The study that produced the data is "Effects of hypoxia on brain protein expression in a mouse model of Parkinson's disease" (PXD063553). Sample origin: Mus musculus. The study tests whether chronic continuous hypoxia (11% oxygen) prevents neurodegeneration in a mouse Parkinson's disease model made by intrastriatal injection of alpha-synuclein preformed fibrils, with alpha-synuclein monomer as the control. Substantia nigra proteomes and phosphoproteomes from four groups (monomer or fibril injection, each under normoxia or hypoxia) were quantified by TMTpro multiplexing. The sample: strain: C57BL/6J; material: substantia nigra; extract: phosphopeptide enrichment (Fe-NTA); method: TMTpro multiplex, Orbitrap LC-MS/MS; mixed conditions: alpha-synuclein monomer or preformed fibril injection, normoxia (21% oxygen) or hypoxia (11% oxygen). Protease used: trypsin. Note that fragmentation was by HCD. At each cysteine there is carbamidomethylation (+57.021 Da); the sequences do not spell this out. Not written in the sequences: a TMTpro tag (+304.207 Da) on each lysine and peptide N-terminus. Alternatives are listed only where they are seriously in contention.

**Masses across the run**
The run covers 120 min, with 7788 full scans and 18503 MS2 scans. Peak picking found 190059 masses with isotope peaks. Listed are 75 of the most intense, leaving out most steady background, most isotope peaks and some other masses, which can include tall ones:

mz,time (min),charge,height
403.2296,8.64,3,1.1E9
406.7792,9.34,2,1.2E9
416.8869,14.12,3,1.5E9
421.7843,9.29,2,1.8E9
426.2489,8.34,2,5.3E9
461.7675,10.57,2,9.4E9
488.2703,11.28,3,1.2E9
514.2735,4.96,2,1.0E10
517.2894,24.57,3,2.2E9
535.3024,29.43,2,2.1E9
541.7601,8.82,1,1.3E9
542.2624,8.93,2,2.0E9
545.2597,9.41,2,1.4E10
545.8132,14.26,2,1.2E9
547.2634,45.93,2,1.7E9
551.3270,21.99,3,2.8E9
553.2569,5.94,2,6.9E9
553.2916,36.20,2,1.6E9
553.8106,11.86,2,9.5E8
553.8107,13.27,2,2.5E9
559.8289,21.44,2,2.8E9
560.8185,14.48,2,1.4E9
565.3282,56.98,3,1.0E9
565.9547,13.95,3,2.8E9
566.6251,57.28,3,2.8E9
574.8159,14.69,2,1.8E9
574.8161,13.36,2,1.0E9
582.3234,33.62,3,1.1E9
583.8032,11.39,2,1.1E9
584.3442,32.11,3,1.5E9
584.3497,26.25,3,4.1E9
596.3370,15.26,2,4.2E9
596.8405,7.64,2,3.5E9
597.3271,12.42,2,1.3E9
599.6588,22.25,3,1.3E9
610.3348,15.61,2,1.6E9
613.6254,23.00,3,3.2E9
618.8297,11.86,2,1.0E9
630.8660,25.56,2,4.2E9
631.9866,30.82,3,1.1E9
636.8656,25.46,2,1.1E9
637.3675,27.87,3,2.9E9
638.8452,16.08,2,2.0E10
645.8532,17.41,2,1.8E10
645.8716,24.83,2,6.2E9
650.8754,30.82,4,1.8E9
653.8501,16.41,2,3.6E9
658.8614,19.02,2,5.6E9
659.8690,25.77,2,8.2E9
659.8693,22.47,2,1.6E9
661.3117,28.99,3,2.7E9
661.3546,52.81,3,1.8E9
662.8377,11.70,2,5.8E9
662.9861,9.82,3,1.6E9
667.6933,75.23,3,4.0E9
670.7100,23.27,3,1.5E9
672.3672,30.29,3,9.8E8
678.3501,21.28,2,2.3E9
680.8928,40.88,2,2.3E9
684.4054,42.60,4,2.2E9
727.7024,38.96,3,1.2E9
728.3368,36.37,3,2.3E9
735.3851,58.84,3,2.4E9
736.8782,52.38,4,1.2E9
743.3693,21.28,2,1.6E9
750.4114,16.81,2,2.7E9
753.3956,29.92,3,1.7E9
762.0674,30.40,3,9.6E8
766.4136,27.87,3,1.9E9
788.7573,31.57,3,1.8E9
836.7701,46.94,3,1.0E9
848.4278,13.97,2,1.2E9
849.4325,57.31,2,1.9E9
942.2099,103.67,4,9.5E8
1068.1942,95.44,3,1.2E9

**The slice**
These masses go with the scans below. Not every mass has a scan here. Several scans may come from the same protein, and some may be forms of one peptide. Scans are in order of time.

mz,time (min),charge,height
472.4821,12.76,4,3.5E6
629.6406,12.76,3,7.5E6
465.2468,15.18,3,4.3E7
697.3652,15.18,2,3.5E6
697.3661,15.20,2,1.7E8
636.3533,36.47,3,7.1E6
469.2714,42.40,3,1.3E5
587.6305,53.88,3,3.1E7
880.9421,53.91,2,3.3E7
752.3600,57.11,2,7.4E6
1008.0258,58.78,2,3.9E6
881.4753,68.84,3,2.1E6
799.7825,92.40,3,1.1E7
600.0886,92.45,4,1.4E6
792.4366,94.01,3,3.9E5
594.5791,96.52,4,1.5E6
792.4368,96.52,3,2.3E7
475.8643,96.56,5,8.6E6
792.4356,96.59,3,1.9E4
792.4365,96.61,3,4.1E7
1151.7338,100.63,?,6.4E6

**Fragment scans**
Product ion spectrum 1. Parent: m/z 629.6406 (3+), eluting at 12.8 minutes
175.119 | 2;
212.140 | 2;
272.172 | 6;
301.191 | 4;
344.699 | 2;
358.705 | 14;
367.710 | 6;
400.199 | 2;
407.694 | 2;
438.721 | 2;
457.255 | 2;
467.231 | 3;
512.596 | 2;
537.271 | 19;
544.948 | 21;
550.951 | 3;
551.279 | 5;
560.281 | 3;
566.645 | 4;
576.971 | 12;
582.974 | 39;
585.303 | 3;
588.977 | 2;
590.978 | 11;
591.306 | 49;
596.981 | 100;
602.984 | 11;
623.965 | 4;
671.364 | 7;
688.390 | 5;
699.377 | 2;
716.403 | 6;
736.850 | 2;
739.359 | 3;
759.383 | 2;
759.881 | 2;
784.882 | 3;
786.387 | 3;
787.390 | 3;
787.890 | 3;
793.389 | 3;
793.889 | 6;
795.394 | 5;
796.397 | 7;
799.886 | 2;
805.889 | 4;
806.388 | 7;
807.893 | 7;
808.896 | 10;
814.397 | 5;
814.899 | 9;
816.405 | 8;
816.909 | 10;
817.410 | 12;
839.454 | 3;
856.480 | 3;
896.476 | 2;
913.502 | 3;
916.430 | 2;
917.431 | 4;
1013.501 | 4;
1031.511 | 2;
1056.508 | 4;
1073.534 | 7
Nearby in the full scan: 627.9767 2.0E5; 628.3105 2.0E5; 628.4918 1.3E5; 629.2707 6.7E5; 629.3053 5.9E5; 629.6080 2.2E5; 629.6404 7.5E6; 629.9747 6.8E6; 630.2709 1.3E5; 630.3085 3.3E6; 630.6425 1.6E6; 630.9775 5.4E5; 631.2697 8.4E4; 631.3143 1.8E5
Peak annotations:
| m/z | ion |
|---|---|
| 175.119 | y1+ |
| 272.172 | y2+ |
| 688.390 | y5+ |
| 344.699 | y5++ |
| 856.480 | y7+ |
| 913.502 | y8+ |
| 457.255 | y8++ |
| 1073.534 | y9+ |
| 537.271 | y9++ |
| 407.694 | b4++ |
| 839.454 | y7-NH3+ |
| 896.476 | y8-NH3+ |
| 1056.508 | y9-NH3+ |
| 301.191 | b3-H3PO4++ |
| 716.403 | b4-H3PO4+ |
| 358.705 | b4-H3PO4++ |
| 438.721 | b5-H3PO4++ |
| 467.231 | b6-H3PO4++ |
| 551.279 | b8-H3PO4++ |
| 759.383 | b11-H3PO4++ |
| 671.364 | a3+ |
| 596.981 | precursor-H3PO4+++ |
| 623.965 | precursor-NH3+++ |
| 759.881 | b11-H3PO4++ M+1 |
ID: RAS[Phospho]DCGPAPYRPR, probability 99%
Protein: SH2 domain-containing protein 5 (Sh2d5, Q8JZW5)

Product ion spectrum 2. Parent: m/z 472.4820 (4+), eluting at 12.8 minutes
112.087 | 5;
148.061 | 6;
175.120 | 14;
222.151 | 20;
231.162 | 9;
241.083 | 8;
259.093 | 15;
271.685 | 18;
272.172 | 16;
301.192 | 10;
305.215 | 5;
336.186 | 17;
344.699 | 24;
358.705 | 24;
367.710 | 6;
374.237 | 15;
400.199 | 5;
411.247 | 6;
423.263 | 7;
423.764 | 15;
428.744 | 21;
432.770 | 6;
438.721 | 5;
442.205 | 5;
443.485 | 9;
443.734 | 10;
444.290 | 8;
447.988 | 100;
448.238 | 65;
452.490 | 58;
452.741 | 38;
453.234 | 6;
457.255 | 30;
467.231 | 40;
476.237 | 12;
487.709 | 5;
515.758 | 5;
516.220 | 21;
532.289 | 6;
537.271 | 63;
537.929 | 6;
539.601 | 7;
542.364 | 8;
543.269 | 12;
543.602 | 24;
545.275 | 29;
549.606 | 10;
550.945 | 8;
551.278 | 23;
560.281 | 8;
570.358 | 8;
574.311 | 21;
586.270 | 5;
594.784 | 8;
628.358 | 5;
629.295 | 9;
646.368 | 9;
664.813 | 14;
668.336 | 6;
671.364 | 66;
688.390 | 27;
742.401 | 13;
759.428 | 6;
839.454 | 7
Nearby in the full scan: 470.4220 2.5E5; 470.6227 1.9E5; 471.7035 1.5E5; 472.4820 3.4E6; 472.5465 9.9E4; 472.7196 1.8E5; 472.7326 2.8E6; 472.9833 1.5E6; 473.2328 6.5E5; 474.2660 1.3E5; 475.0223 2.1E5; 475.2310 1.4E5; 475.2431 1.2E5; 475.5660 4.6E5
Same neutral mass as scan 1, at another charge and at about the same time. Shared peaks include scan 1's y1+, y2+, y5+, y5++, y8++ and y9++.
Peak annotations:
| m/z | ion |
|---|---|
| 175.120 | y1+ |
| 272.172 | y2+ |
| 688.390 | y5+ |
| 344.699 | y5++ |
| 759.428 | y6+ |
| 428.744 | y7++ |
| 457.255 | y8++ |
| 537.271 | y9++ |
| 594.784 | y10++ |
| 231.162 | b1++ |
| 487.709 | b5++ |
| 516.220 | b6++ |
| 411.247 | y3-NH3+ |
| 574.311 | y4-NH3+ |
| 336.186 | y5-NH3++ |
| 742.401 | y6-NH3+ |
| 839.454 | y7-NH3+ |
| 586.270 | y10-NH3++ |
| 629.295 | y11-H3PO4++ |
| 664.813 | y12-H3PO4++ |
| 301.192 | b3-H3PO4++ |
| 358.705 | b4-H3PO4++ |
| 438.721 | b5-H3PO4++ |
| 467.231 | b6-H3PO4++ |
| 515.758 | b7-H3PO4++ |
| 551.278 | b8-H3PO4++ |
| 671.364 | a3+ |
| 447.988 | precursor-H3PO4++++ |
| 112.087 | imm R-NH3 |
| 305.215 | intact tag |
| 448.238 | precursor-H3PO4++++ M+1 |
ID: RAS[Phospho]DCGPAPYRPR, probability 99%
Protein: SH2 domain-containing protein 5 (Sh2d5, Q8JZW5)

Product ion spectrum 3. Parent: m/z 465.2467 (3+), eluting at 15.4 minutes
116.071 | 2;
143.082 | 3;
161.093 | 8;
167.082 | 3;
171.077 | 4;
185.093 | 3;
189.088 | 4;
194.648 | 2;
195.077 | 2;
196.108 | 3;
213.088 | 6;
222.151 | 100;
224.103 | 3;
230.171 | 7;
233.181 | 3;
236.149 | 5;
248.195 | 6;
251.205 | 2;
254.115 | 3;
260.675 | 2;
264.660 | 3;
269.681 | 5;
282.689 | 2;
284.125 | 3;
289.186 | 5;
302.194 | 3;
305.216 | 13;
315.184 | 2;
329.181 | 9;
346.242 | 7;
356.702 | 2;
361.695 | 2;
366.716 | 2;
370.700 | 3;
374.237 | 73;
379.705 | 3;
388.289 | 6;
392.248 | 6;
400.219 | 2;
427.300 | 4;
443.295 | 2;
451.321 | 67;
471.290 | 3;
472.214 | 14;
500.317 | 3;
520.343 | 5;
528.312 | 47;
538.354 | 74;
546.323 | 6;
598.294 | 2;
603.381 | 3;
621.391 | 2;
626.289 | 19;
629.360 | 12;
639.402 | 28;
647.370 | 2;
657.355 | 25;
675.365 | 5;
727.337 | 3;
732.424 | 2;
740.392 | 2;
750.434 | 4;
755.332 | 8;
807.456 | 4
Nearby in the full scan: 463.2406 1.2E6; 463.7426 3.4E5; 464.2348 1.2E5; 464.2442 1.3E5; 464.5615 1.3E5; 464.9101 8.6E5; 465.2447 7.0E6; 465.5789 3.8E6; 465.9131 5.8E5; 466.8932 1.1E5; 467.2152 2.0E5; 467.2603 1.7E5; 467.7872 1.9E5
Peak annotations:
| m/z | ion |
|---|---|
| 451.321 | y1+ |
| 538.354 | y2+ |
| 269.681 | y2++ |
| 639.402 | y3+ |
| 472.214 | b1+ |
| 626.289 | b3+ |
| 755.332 | b4+ |
| 520.343 | y2-H2O+ |
| 260.675 | y2-H2O++ |
| 621.391 | y3-H2O+ |
| 750.434 | y4-H2O+ |
| 807.456 | y5-H2O+ |
| 471.290 | b2-H3PO4+ |
| 528.312 | b3-H3PO4+ |
| 657.355 | b4-H3PO4+ |
| 598.294 | a3+ |
| 727.337 | a4+ |
| 161.093 | int TS-CO |
| 171.077 | int TS-H2O |
| 189.088 | int TS |
| 284.125 | int PGE |
| 305.216 | intact tag |
ID: S[Phospho]PGETSK, probability 99%
Protein: NSFL1 cofactor p47 (Nsfl1c, Q9CZ44)

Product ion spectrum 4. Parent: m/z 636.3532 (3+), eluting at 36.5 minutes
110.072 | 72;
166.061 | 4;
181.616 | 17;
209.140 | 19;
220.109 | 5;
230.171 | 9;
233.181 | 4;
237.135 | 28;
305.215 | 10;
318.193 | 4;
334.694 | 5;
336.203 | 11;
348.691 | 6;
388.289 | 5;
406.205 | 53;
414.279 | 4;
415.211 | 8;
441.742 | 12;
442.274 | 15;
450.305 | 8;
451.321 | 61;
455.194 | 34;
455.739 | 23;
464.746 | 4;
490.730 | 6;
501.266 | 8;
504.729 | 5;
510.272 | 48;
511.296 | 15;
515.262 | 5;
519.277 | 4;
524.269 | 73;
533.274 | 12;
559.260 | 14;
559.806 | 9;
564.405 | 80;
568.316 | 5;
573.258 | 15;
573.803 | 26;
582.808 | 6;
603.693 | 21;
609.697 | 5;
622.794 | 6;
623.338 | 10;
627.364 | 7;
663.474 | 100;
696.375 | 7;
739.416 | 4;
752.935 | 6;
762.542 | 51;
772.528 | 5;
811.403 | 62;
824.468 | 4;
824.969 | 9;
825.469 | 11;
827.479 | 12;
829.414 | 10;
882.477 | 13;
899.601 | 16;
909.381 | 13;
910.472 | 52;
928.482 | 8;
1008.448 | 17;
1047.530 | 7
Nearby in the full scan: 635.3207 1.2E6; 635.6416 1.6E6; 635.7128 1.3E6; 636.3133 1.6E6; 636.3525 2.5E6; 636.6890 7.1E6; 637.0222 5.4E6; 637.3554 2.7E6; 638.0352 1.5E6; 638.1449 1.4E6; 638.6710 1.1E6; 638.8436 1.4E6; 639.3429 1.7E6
Peak annotations:
| m/z | ion |
|---|---|
| 451.321 | y1+ |
| 564.405 | y2+ |
| 663.474 | y3+ |
| 762.542 | y4+ |
| 899.601 | y5+ |
| 450.305 | y5++ |
| 442.274 | b1+ |
| 909.381 | b5+ |
| 455.194 | b5++ |
| 1008.448 | b6+ |
| 504.729 | b6++ |
| 573.258 | b7++ |
| 622.794 | b8++ |
| 511.296 | b2-H3PO4+ |
| 568.316 | b3-H3PO4+ |
| 696.375 | b4-H3PO4+ |
| 348.691 | b4-H3PO4++ |
| 811.403 | b5-H3PO4+ |
| 406.205 | b5-H3PO4++ |
| 910.472 | b6-H3PO4+ |
| 455.739 | b6-H3PO4++ |
| 1047.530 | b7-H3PO4+ |
| 524.269 | b7-H3PO4++ |
| 573.803 | b8-H3PO4++ |
| 623.338 | b9-H3PO4++ |
| 414.279 | a1+ |
| 603.693 | precursor-H3PO4+++ |
| 209.140 | int VH-CO |
| 237.135 | int VH |
| 336.203 | int VHV |
| 110.072 | imm H |
| 305.215 | intact tag |
ID: HS[Phospho]GQDVHVVLK, probability 99%
Protein: NSFL1 cofactor p47 (Nsfl1c, Q9CZ44)

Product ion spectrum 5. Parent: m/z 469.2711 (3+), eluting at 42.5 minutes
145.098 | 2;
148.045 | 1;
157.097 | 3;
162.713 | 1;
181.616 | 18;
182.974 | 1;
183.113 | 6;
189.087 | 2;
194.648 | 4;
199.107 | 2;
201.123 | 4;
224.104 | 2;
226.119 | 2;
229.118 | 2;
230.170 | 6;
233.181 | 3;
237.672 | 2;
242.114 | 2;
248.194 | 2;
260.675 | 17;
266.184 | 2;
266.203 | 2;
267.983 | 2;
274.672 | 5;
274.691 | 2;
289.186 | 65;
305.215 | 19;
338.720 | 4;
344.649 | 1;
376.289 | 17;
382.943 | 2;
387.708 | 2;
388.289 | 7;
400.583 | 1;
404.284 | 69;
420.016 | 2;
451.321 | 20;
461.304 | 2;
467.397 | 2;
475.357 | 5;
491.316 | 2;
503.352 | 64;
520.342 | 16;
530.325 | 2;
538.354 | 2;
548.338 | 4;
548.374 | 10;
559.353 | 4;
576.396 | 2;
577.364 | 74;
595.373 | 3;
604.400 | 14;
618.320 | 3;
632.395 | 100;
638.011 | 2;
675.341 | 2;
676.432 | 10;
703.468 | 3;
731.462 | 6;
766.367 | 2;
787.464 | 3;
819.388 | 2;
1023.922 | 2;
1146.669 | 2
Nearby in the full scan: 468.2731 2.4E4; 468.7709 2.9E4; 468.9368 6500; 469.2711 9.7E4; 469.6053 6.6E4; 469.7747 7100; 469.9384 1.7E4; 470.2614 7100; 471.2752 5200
Peak annotations:
| m/z | ion |
|---|---|
| 451.321 | y1+ |
| 618.320 | y2+ |
| 675.341 | y3+ |
| 387.708 | y4++ |
| 404.284 | b1+ |
| 503.352 | b2+ |
| 632.395 | b3+ |
| 731.462 | b4+ |
| 520.342 | y2-H3PO4+ |
| 260.675 | y2-H3PO4++ |
| 577.364 | y3-H3PO4+ |
| 289.186 | y3-H3PO4++ |
| 676.432 | y4-H3PO4+ |
| 338.720 | y4-H3PO4++ |
| 376.289 | a1+ |
| 475.357 | a2+ |
| 604.400 | a3+ |
| 703.468 | a4+ |
| 157.097 | int VG |
| 201.123 | int VE-CO |
| 229.118 | int VE |
| 305.215 | intact tag |
ID: VVEVGS[Phospho]K, probability 99%
Protein: Pyruvate kinase PKM (Pkm, P52480)

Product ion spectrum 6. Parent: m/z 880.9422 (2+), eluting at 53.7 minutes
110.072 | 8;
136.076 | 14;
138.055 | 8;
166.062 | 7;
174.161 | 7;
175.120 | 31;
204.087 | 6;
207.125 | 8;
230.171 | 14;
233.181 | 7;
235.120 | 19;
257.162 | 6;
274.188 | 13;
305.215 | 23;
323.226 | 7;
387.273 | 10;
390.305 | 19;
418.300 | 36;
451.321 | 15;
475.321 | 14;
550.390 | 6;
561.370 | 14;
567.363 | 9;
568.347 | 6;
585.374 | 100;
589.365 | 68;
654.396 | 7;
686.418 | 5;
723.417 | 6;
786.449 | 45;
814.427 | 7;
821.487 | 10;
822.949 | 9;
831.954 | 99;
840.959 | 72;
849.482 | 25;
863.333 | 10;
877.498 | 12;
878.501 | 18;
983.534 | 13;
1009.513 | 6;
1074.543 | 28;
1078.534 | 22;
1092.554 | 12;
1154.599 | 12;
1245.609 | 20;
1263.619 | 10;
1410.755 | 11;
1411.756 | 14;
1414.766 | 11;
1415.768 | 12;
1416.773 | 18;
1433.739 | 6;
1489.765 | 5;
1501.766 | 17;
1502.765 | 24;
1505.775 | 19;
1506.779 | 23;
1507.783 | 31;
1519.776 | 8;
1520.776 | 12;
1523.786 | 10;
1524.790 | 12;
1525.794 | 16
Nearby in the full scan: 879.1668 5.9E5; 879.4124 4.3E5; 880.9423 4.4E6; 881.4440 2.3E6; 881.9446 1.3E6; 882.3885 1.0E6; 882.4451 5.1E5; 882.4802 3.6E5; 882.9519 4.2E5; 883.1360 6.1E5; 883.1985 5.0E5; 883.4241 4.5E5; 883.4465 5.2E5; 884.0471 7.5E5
Peak annotations:
| m/z | ion |
|---|---|
| 175.120 | y1+ |
| 274.188 | y2+ |
| 387.273 | y3+ |
| 585.374 | y5+ |
| 418.300 | b1+ |
| 475.321 | b2+ |
| 589.365 | b3+ |
| 686.418 | b4+ |
| 849.482 | b5+ |
| 1009.513 | b6+ |
| 257.162 | y2-NH3+ |
| 567.363 | y5-H2O+ |
| 568.347 | y5-NH3+ |
| 654.396 | y6-H3PO4+ |
| 814.427 | y7-H3PO4+ |
| 1074.543 | y9-H3PO4+ |
| 1245.609 | y11-H3PO4+ |
| 1078.534 | b7-H3PO4+ |
| 390.305 | a1+ |
| 561.370 | a3+ |
| 821.487 | a5+ |
| 831.954 | precursor-H3PO4++ |
| 136.076 | imm Y |
| 305.215 | intact tag |
ID: LGNPYCS[Phospho]PTLVR, probability 99%
Protein: SH2 domain-containing protein 5 (Sh2d5, Q8JZW5)

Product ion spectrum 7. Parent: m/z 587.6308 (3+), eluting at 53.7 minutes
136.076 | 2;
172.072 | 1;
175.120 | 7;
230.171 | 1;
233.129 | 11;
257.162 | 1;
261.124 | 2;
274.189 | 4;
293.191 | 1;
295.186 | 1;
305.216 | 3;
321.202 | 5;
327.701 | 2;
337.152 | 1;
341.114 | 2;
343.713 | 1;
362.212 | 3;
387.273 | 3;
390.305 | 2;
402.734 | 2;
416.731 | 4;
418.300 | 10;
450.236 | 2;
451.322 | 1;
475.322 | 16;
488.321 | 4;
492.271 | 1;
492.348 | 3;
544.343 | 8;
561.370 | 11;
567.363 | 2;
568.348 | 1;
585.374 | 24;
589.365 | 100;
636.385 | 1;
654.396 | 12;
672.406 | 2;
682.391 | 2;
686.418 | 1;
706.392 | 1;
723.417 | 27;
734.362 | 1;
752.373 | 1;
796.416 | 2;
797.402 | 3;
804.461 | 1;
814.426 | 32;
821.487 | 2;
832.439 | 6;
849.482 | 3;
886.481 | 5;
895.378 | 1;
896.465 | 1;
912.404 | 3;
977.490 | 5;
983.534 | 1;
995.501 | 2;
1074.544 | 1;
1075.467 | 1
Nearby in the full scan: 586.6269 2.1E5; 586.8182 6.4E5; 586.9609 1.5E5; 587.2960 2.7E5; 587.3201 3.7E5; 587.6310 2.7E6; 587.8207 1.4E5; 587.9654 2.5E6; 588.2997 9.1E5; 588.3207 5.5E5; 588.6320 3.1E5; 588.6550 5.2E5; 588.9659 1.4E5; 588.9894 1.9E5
The same neutral mass as scan 6, at another charge and at about the same time. Shared peaks include that scan's b2+, b3+, b4+, b5+, y1+, y2+, y3+ and y5+.
Peak annotations:
| m/z | ion |
|---|---|
| 175.120 | y1+ |
| 274.189 | y2+ |
| 387.273 | y3+ |
| 488.321 | y4+ |
| 585.374 | y5+ |
| 293.191 | y5++ |
| 752.373 | y6+ |
| 912.404 | y7+ |
| 1075.467 | y8+ |
| 418.300 | b1+ |
| 475.322 | b2+ |
| 589.365 | b3+ |
| 686.418 | b4+ |
| 849.482 | b5+ |
| 257.162 | y2-NH3+ |
| 567.363 | y5-H2O+ |
| 568.348 | y5-NH3+ |
| 654.396 | y6-H3PO4+ |
| 734.362 | y6-H2O+ |
| 327.701 | y6-H3PO4++ |
| 814.426 | y7-H3PO4+ |
| 895.378 | y7-NH3+ |
| 977.490 | y8-H3PO4+ |
| 1074.544 | y9-H3PO4+ |
| 390.305 | a1+ |
| 561.370 | a3+ |
| 821.487 | a5+ |
| 172.072 | int GN |
| 233.129 | int PY-CO |
| 261.124 | int PY |
| 136.076 | imm Y |
| 305.216 | intact tag |
ID: LGNPYCS[Phospho]PTLVR, probability 99%
Protein: SH2 domain-containing protein 5 (Sh2d5, Q8JZW5)

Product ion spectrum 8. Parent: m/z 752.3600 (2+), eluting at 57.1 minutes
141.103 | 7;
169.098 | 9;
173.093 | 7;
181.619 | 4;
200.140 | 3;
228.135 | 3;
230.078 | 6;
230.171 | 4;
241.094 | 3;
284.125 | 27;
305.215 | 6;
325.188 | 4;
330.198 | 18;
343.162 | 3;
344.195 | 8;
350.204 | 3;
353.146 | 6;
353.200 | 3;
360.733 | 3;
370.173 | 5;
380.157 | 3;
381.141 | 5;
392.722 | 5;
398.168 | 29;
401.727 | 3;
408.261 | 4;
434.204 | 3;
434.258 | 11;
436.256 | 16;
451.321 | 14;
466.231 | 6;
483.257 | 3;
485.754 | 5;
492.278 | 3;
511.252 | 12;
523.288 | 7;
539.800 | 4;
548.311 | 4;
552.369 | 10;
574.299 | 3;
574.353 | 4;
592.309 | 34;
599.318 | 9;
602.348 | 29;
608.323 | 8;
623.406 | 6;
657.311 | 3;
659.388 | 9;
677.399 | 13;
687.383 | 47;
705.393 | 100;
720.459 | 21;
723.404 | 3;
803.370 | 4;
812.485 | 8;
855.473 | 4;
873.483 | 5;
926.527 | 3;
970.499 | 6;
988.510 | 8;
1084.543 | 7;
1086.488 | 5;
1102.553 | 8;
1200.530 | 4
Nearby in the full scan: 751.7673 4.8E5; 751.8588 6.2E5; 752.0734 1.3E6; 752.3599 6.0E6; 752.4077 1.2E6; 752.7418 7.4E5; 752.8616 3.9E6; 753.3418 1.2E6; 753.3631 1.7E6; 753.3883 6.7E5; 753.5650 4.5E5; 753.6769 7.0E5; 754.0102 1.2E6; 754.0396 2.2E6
Peak annotations:
| m/z | ion |
|---|---|
| 436.256 | b1+ |
| 523.288 | b2+ |
| 803.370 | b4+ |
| 1086.488 | b7+ |
| 1200.530 | b8+ |
| 173.093 | y2-H2O+ |
| 592.309 | b3-H3PO4+ |
| 705.393 | b4-H3PO4+ |
| 873.483 | b6-H3PO4+ |
| 988.510 | b7-H3PO4+ |
| 1102.553 | b8-H3PO4+ |
| 408.261 | a1+ |
| 284.125 | int PAD |
| 343.162 | int DNL |
| 398.168 | int PADN |
| 511.252 | int PADNL |
| 305.215 | intact tag |
ID: MSS[Phospho]LPADNLAT, probability 98%
Protein: Pituitary adenylate cyclase-activating polypeptide type I receptor (Adcyap1r1, P70205)

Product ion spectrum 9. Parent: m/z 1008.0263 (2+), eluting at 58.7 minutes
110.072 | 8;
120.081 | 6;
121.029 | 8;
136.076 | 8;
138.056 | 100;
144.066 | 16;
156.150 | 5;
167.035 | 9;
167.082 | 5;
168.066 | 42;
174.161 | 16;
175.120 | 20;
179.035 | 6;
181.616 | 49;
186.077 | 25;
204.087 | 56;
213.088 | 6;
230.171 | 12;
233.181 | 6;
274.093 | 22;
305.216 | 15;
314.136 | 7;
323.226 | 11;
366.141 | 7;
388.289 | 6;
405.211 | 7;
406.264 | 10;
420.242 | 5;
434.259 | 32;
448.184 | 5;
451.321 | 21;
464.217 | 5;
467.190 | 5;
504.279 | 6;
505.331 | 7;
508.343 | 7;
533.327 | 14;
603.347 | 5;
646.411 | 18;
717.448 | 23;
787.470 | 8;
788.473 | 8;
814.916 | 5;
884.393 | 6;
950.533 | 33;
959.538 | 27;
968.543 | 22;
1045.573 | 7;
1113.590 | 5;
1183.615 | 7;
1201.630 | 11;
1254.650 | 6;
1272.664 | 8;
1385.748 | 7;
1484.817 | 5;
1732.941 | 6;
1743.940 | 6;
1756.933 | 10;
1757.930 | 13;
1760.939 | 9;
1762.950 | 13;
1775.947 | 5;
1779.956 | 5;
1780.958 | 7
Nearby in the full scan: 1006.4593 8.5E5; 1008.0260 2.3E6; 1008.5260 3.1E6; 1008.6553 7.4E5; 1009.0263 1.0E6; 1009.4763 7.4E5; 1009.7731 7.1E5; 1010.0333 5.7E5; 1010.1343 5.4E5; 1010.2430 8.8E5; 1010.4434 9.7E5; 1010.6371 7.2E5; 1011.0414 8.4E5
Peak annotations:
| m/z | ion |
|---|---|
| 175.120 | y1+ |
| 405.211 | y3+ |
| 504.279 | y4+ |
| 603.347 | y5+ |
| 787.470 | y7+ |
| 434.259 | b1+ |
| 533.327 | b2+ |
| 646.411 | b3+ |
| 717.448 | b4+ |
| 1113.590 | y10-H3PO4+ |
| 406.264 | a1+ |
| 505.331 | a2+ |
| 305.216 | intact tag |
| 788.473 | y7+ M+1 |
ID: EVLASS[Phospho]QEALVVTER, probability 75% / EVLAS[Phospho]SQEALVVTER, probability 25%
The fragments leave the site open.
Protein: Gremlin-2 (Grem2, O88273)

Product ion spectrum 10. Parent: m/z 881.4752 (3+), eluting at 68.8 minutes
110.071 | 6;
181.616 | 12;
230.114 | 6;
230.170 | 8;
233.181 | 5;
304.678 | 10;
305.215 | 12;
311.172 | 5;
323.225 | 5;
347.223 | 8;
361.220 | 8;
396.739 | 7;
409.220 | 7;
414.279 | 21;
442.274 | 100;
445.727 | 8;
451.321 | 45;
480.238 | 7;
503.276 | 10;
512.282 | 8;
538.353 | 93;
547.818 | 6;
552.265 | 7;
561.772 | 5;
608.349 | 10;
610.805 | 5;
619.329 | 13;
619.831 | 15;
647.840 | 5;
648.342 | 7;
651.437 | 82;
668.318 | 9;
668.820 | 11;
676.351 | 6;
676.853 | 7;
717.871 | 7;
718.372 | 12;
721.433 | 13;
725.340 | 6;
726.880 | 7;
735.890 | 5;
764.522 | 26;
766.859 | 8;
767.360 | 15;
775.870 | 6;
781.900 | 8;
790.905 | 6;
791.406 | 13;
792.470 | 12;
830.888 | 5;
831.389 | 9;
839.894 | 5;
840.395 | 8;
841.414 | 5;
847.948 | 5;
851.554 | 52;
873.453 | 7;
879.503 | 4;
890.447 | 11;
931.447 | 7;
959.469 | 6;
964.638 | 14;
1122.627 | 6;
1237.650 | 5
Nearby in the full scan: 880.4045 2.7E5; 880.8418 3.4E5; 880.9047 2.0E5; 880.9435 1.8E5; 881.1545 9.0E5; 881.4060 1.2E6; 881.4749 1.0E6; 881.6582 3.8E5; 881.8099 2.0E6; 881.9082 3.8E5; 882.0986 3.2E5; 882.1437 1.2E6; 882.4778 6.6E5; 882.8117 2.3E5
Peak annotations:
| m/z | ion |
|---|---|
| 451.321 | y1+ |
| 538.353 | y2+ |
| 651.437 | y3+ |
| 764.522 | y4+ |
| 851.554 | y5+ |
| 964.638 | y6+ |
| 442.274 | b1+ |
| 890.447 | b5+ |
| 445.727 | b5++ |
| 610.805 | b9++ |
| 668.318 | b10++ |
| 725.340 | b12++ |
| 775.870 | b13++ |
| 839.894 | b14++ |
| 608.349 | b3-H3PO4+ |
| 304.678 | b3-H3PO4++ |
| 721.433 | b4-H3PO4+ |
| 361.220 | b4-H3PO4++ |
| 792.470 | b5-H3PO4+ |
| 396.739 | b5-H3PO4++ |
| 879.503 | b6-H3PO4+ |
| 959.469 | b6-H2O+ |
| 480.238 | b6-H2O++ |
| 512.282 | b8-H3PO4++ |
| 552.265 | b8-H2O++ |
| 1122.627 | b9-H3PO4+ |
| 1237.650 | b10-H3PO4+ |
| 619.329 | b10-H3PO4++ |
| 647.840 | b11-H3PO4++ |
| 676.351 | b12-H3PO4++ |
| 726.880 | b13-H3PO4++ |
| 766.859 | b13-H2O++ |
| 790.905 | b14-H3PO4++ |
| 830.888 | b14-H2O++ |
| 931.447 | b16-NH3++ |
| 414.279 | a1+ |
| 230.114 | int TQ |
| 110.071 | imm H |
| 305.215 | intact tag |
| 619.831 | b10-H3PO4++ M+1 |
| 648.342 | b11-H3PO4++ M+1 |
| 668.820 | b10++ M+1 |
| 676.853 | b12-H3PO4++ M+1 |
| 831.389 | b14-H2O++ M+1 |
| 840.395 | b14++ M+1 |
ID: HPS[Phospho]LASSGVN[Deamidated]GGTQLSILSK, probability 90%
Protein: Pituitary adenylate cyclase-activating polypeptide type I receptor (Adcyap1r1, P70205)

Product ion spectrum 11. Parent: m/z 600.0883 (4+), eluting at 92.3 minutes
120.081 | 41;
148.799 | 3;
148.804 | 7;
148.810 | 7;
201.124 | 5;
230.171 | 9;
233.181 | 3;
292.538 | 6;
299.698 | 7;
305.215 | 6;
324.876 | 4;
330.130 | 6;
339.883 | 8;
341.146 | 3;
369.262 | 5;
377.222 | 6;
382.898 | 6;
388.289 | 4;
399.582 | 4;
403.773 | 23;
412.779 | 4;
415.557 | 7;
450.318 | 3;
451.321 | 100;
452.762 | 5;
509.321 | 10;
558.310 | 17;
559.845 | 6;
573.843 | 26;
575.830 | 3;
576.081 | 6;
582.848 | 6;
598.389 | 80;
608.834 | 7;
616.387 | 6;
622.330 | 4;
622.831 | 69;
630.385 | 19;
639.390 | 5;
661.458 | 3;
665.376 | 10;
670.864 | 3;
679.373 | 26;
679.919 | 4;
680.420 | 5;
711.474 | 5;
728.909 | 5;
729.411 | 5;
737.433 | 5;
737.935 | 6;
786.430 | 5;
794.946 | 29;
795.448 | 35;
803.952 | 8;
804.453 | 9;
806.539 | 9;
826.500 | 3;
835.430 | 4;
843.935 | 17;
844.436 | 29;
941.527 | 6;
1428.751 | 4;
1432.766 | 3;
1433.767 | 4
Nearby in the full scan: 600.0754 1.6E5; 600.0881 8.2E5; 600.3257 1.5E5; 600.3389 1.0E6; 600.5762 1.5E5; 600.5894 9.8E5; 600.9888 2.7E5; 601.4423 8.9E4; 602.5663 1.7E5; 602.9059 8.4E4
Peak annotations:
| m/z | ion |
|---|---|
| 451.321 | y1+ |
| 598.389 | y2+ |
| 299.698 | y2++ |
| 711.474 | y3+ |
| 826.500 | y4+ |
| 941.527 | y5+ |
| 369.262 | b1++ |
| 452.762 | b2++ |
| 558.310 | b4++ |
| 622.831 | b5++ |
| 679.373 | b6++ |
| 728.909 | b7++ |
| 843.935 | b9++ |
| 806.539 | b2-H3PO4+ |
| 403.773 | b2-H3PO4++ |
| 509.321 | b4-H3PO4++ |
| 573.843 | b5-H3PO4++ |
| 630.385 | b6-H3PO4++ |
| 670.864 | b6-NH3++ |
| 679.919 | b7-H3PO4++ |
| 737.433 | b8-H3PO4++ |
| 794.946 | b9-H3PO4++ |
| 330.130 | int VDD |
| 341.146 | int PNE |
| 120.081 | imm F |
| 305.215 | intact tag |
| 680.420 | b7-H3PO4++ M+1 |
| 729.411 | b7++ M+1 |
| 737.935 | b8-H3PO4++ M+1 |
| 795.448 | b9-H3PO4++ M+1 |
| 844.436 | b9++ M+1 |
ID: KS[Phospho]PNELVDDLFK, probability 99%
Protein: NSFL1 cofactor p47 (Nsfl1c, Q9CZ44)

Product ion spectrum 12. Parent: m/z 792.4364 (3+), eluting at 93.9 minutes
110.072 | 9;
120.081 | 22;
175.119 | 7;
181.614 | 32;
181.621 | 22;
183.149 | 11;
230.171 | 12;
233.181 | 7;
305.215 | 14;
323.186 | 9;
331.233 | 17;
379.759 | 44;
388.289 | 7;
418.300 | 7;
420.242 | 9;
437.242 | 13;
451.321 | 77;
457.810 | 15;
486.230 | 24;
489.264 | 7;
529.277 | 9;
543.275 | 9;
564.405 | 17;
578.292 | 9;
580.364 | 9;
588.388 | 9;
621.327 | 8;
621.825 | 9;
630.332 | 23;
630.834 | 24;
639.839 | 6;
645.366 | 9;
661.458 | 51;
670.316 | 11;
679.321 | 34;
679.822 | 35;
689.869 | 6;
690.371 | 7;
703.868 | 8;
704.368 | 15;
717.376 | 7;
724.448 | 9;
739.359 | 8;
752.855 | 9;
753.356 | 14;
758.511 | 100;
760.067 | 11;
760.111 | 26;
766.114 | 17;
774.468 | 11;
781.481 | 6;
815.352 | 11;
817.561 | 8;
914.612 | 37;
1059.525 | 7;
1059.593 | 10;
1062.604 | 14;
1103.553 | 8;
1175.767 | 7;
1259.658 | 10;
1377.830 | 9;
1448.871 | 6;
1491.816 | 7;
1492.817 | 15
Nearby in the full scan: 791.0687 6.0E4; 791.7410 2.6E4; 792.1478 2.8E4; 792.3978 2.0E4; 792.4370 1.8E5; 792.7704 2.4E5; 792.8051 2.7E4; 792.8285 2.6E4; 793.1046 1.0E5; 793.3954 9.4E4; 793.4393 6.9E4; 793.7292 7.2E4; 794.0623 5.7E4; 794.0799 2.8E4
Peak annotations:
| m/z | ion |
|---|---|
| 451.321 | y1+ |
| 564.405 | y2+ |
| 661.458 | y3+ |
| 331.233 | y3++ |
| 758.511 | y4+ |
| 379.759 | y4++ |
| 486.230 | b5++ |
| 578.292 | b7++ |
| 679.321 | b9++ |
| 752.855 | b10++ |
| 645.366 | b3-H3PO4+ |
| 323.186 | b3-H3PO4++ |
| 437.242 | b5-H3PO4++ |
| 1259.658 | b9-H3PO4+ |
| 630.332 | b9-H3PO4++ |
| 670.316 | b9-H2O++ |
| 703.868 | b10-H3PO4++ |
| 120.081 | imm F |
| 305.215 | intact tag |
| 630.834 | b9-H3PO4++ M+1 |
| 679.822 | b9++ M+1 |
| 753.356 | b10++ M+1 |
ID: RDS[Phospho]LDLASDFLPPIK, probability 98%
Protein: Aquaporin-4 (Aqp4, A0A5F8MQ17)

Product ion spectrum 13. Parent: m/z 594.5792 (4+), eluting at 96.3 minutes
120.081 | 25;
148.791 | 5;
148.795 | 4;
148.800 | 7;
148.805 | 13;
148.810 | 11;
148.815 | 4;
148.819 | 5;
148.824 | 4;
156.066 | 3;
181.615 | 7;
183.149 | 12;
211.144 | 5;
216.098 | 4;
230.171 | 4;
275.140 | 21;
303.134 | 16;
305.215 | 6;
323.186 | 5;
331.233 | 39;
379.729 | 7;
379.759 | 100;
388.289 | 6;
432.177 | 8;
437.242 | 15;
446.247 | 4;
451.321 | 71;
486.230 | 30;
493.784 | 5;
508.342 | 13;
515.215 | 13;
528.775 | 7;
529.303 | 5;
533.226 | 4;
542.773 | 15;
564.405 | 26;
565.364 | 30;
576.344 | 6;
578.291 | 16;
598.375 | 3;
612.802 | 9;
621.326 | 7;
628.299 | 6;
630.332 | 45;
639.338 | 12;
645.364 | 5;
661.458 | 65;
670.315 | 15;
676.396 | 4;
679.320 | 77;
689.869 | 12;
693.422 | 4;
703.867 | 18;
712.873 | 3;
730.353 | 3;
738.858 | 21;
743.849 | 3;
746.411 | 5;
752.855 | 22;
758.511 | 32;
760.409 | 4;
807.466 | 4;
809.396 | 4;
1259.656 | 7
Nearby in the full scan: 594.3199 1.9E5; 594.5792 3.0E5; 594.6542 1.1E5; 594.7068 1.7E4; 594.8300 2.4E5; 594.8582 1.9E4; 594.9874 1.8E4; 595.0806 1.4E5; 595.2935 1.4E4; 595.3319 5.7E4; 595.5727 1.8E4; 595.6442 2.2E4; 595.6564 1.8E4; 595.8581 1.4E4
Same neutral mass as scan 12, in a different charge state, but 2 min later. The peaks in common include that scan's b9++, b10++, y1+, y2+, y3+, y3++, y4+ and y4++.
Peak annotations:
| m/z | ion |
|---|---|
| 451.321 | y1+ |
| 564.405 | y2+ |
| 661.458 | y3+ |
| 331.233 | y3++ |
| 758.511 | y4+ |
| 379.759 | y4++ |
| 576.344 | b2+ |
| 486.230 | b5++ |
| 542.773 | b6++ |
| 578.291 | b7++ |
| 679.320 | b9++ |
| 752.855 | b10++ |
| 809.396 | b11++ |
| 645.364 | b3-H3PO4+ |
| 323.186 | b3-H3PO4++ |
| 379.729 | b4-H3PO4++ |
| 437.242 | b5-H3PO4++ |
| 493.784 | b6-H3PO4++ |
| 529.303 | b7-H3PO4++ |
| 612.802 | b8-H2O++ |
| 1259.656 | b9-H3PO4+ |
| 630.332 | b9-H3PO4++ |
| 670.315 | b9-H2O++ |
| 703.867 | b10-H3PO4++ |
| 743.849 | b10-H2O++ |
| 760.409 | b11-H3PO4++ |
| 183.149 | int LP-CO |
| 211.144 | int LP |
| 120.081 | imm F |
| 305.215 | intact tag |
ID: RDS[Phospho]LDLASDFLPPIK, probability 99%
Protein: Aquaporin-4 (Aqp4, A0A5F8MQ17)

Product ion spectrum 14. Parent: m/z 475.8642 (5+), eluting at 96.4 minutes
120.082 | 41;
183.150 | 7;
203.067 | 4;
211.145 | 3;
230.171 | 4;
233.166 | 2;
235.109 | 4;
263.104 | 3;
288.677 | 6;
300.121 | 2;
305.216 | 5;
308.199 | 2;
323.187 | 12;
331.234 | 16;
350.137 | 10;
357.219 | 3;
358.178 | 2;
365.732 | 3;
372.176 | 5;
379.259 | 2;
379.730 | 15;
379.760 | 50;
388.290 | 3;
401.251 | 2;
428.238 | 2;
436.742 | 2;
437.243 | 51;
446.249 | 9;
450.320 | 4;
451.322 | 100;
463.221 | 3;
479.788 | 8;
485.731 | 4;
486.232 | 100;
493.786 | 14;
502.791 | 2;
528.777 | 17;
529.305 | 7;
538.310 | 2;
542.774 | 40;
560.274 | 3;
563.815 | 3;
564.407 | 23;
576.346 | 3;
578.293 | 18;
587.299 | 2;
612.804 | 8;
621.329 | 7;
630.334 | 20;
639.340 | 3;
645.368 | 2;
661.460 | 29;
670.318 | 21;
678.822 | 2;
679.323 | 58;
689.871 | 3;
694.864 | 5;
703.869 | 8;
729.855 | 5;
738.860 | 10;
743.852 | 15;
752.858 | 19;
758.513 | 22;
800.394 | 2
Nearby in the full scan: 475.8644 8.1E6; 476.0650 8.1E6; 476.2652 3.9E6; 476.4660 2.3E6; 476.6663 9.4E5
Same neutral mass as scan 12, in a different charge state, but 3 min later. Shared peaks include scan 12's b9++, b10++, y1+, y2+, y3+, y3++, y4+ and y4++.
Peak annotations:
| m/z | ion |
|---|---|
| 451.322 | y1+ |
| 564.407 | y2+ |
| 661.460 | y3+ |
| 331.234 | y3++ |
| 758.513 | y4+ |
| 379.760 | y4++ |
| 576.346 | b2+ |
| 288.677 | b2++ |
| 372.176 | b3++ |
| 486.232 | b5++ |
| 542.774 | b6++ |
| 578.293 | b7++ |
| 679.323 | b9++ |
| 752.858 | b10++ |
| 645.368 | b3-H3PO4+ |
| 323.187 | b3-H3PO4++ |
| 379.730 | b4-H3PO4++ |
| 437.243 | b5-H3PO4++ |
| 493.786 | b6-H3PO4++ |
| 529.305 | b7-H3PO4++ |
| 612.804 | b8-H2O++ |
| 630.334 | b9-H3PO4++ |
| 670.318 | b9-H2O++ |
| 703.869 | b10-H3PO4++ |
| 743.852 | b10-H2O++ |
| 800.394 | b11-H2O++ |
| 183.150 | int LP-CO |
| 203.067 | int SD |
| 211.145 | int LP |
| 235.109 | int DF-CO |
| 263.104 | int DF |
| 308.199 | int LPP |
| 350.137 | int SDF |
| 463.221 | int SDFL |
| 120.082 | imm F |
| 305.216 | intact tag |
ID: RDS[Phospho]LDLASDFLPPIK, probability 99%
Protein: Aquaporin-4 (Aqp4, A0A5F8MQ17)

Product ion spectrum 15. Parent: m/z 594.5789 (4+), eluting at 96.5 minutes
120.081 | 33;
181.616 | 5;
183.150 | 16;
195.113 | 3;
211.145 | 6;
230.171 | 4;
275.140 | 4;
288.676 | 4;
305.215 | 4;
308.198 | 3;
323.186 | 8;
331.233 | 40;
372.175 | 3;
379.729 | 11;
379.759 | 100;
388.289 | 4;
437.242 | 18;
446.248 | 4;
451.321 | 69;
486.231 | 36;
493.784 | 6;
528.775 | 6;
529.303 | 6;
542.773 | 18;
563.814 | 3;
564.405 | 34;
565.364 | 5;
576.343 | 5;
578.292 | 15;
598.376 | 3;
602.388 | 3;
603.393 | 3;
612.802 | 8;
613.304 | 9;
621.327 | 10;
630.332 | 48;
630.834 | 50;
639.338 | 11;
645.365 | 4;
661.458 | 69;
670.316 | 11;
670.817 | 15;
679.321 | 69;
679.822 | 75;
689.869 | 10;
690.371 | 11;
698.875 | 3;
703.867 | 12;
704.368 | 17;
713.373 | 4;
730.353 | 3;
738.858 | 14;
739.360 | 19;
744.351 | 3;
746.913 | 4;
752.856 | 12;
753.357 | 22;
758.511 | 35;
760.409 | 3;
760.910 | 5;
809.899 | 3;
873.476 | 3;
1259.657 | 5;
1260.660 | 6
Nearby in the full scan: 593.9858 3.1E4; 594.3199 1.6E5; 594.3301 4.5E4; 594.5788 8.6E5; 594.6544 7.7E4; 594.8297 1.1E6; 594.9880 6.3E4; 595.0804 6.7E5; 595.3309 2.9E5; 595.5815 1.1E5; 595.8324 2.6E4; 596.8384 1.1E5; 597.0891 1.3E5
Same neutral mass as scan 12, in a different charge state, but 3 min later. Recurring here: scan 12's b9++, b10++, y1+, y2+, y3+, y3++, y4+ and y4++.
Peak annotations:
| m/z | ion |
|---|---|
| 451.321 | y1+ |
| 564.405 | y2+ |
| 661.458 | y3+ |
| 331.233 | y3++ |
| 758.511 | y4+ |
| 379.759 | y4++ |
| 576.343 | b2+ |
| 288.676 | b2++ |
| 372.175 | b3++ |
| 486.231 | b5++ |
| 542.773 | b6++ |
| 578.292 | b7++ |
| 679.321 | b9++ |
| 752.856 | b10++ |
| 645.365 | b3-H3PO4+ |
| 323.186 | b3-H3PO4++ |
| 379.729 | b4-H3PO4++ |
| 873.476 | b5-H3PO4+ |
| 437.242 | b5-H3PO4++ |
| 493.784 | b6-H3PO4++ |
| 529.303 | b7-H3PO4++ |
| 612.802 | b8-H2O++ |
| 1259.657 | b9-H3PO4+ |
| 630.332 | b9-H3PO4++ |
| 670.316 | b9-H2O++ |
| 703.867 | b10-H3PO4++ |
| 760.409 | b11-H3PO4++ |
| 183.150 | int LP-CO |
| 195.113 | int PP |
| 211.145 | int LP |
| 308.198 | int LPP |
| 120.081 | imm F |
| 305.215 | intact tag |
| 613.304 | b8-H2O++ M+1 |
| 630.834 | b9-H3PO4++ M+1 |
| 670.817 | b9-H2O++ M+1 |
| 679.822 | b9++ M+1 |
| 704.368 | b10-H3PO4++ M+1 |
| 760.910 | b11-H3PO4++ M+1 |
| 1260.660 | b9-H3PO4+ M+1 |
ID: RDS[Phospho]LDLASDFLPPIK, probability 99%
Protein: Aquaporin-4 (Aqp4, A0A5F8MQ17)

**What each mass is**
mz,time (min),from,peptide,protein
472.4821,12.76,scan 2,RAS[Phospho]DCGPAPYRPR,Sh2d5
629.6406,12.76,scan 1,RAS[Phospho]DCGPAPYRPR,Sh2d5
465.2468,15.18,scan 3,S[Phospho]PGETSK,Nsfl1c
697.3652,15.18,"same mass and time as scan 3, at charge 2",S[Phospho]PGETSK,Nsfl1c
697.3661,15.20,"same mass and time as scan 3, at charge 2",S[Phospho]PGETSK,Nsfl1c
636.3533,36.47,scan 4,HS[Phospho]GQDVHVVLK,Nsfl1c
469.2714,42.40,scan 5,VVEVGS[Phospho]K,Pkm
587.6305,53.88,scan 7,LGNPYCS[Phospho]PTLVR,Sh2d5
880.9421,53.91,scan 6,LGNPYCS[Phospho]PTLVR,Sh2d5
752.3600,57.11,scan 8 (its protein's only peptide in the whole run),MSS[Phospho]LPADNLAT,Adcyap1r1 (rests on one peptide)
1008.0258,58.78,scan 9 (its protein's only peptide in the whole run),EVLASS[Phospho]QEALVVTER (site uncertain),Grem2 (rests on one peptide)
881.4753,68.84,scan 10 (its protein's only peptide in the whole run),HPS[Phospho]LASSGVN[Deamidated]GGTQLSILSK,Adcyap1r1 (rests on one peptide)
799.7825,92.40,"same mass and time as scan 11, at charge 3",KS[Phospho]PNELVDDLFK,Nsfl1c
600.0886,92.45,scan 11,KS[Phospho]PNELVDDLFK,Nsfl1c
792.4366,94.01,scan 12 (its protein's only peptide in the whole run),RDS[Phospho]LDLASDFLPPIK,Aqp4 (rests on one peptide)
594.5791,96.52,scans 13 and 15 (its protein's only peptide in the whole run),RDS[Phospho]LDLASDFLPPIK,Aqp4 (rests on one peptide)
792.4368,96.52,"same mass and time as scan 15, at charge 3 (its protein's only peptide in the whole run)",RDS[Phospho]LDLASDFLPPIK,Aqp4 (rests on one peptide)
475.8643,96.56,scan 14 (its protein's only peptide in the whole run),RDS[Phospho]LDLASDFLPPIK,Aqp4 (rests on one peptide)
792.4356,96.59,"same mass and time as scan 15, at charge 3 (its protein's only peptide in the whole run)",RDS[Phospho]LDLASDFLPPIK,Aqp4 (rests on one peptide)
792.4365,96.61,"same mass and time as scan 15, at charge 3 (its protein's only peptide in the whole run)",RDS[Phospho]LDLASDFLPPIK,Aqp4 (rests on one peptide)
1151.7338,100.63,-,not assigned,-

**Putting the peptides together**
- Scans 1, 2, 6 and 7: 2 peptides of SH2 domain-containing protein 5 (Sh2d5, Q8JZW5). These scans cover residues 10-22 and 231-242 of its 429 residues.
- Scans 3, 4 and 11: 3 peptides of NSFL1 cofactor p47 (Nsfl1c, Q9CZ44). These scans cover residues 113-124, 140-146 and 175-185 of its 370 residues.
- Scans 8 and 10: 2 peptides of Pituitary adenylate cyclase-activating polypeptide type I receptor (Adcyap1r1, P70205). These scans cover residues 460-479 and 486-496 of its 496 residues.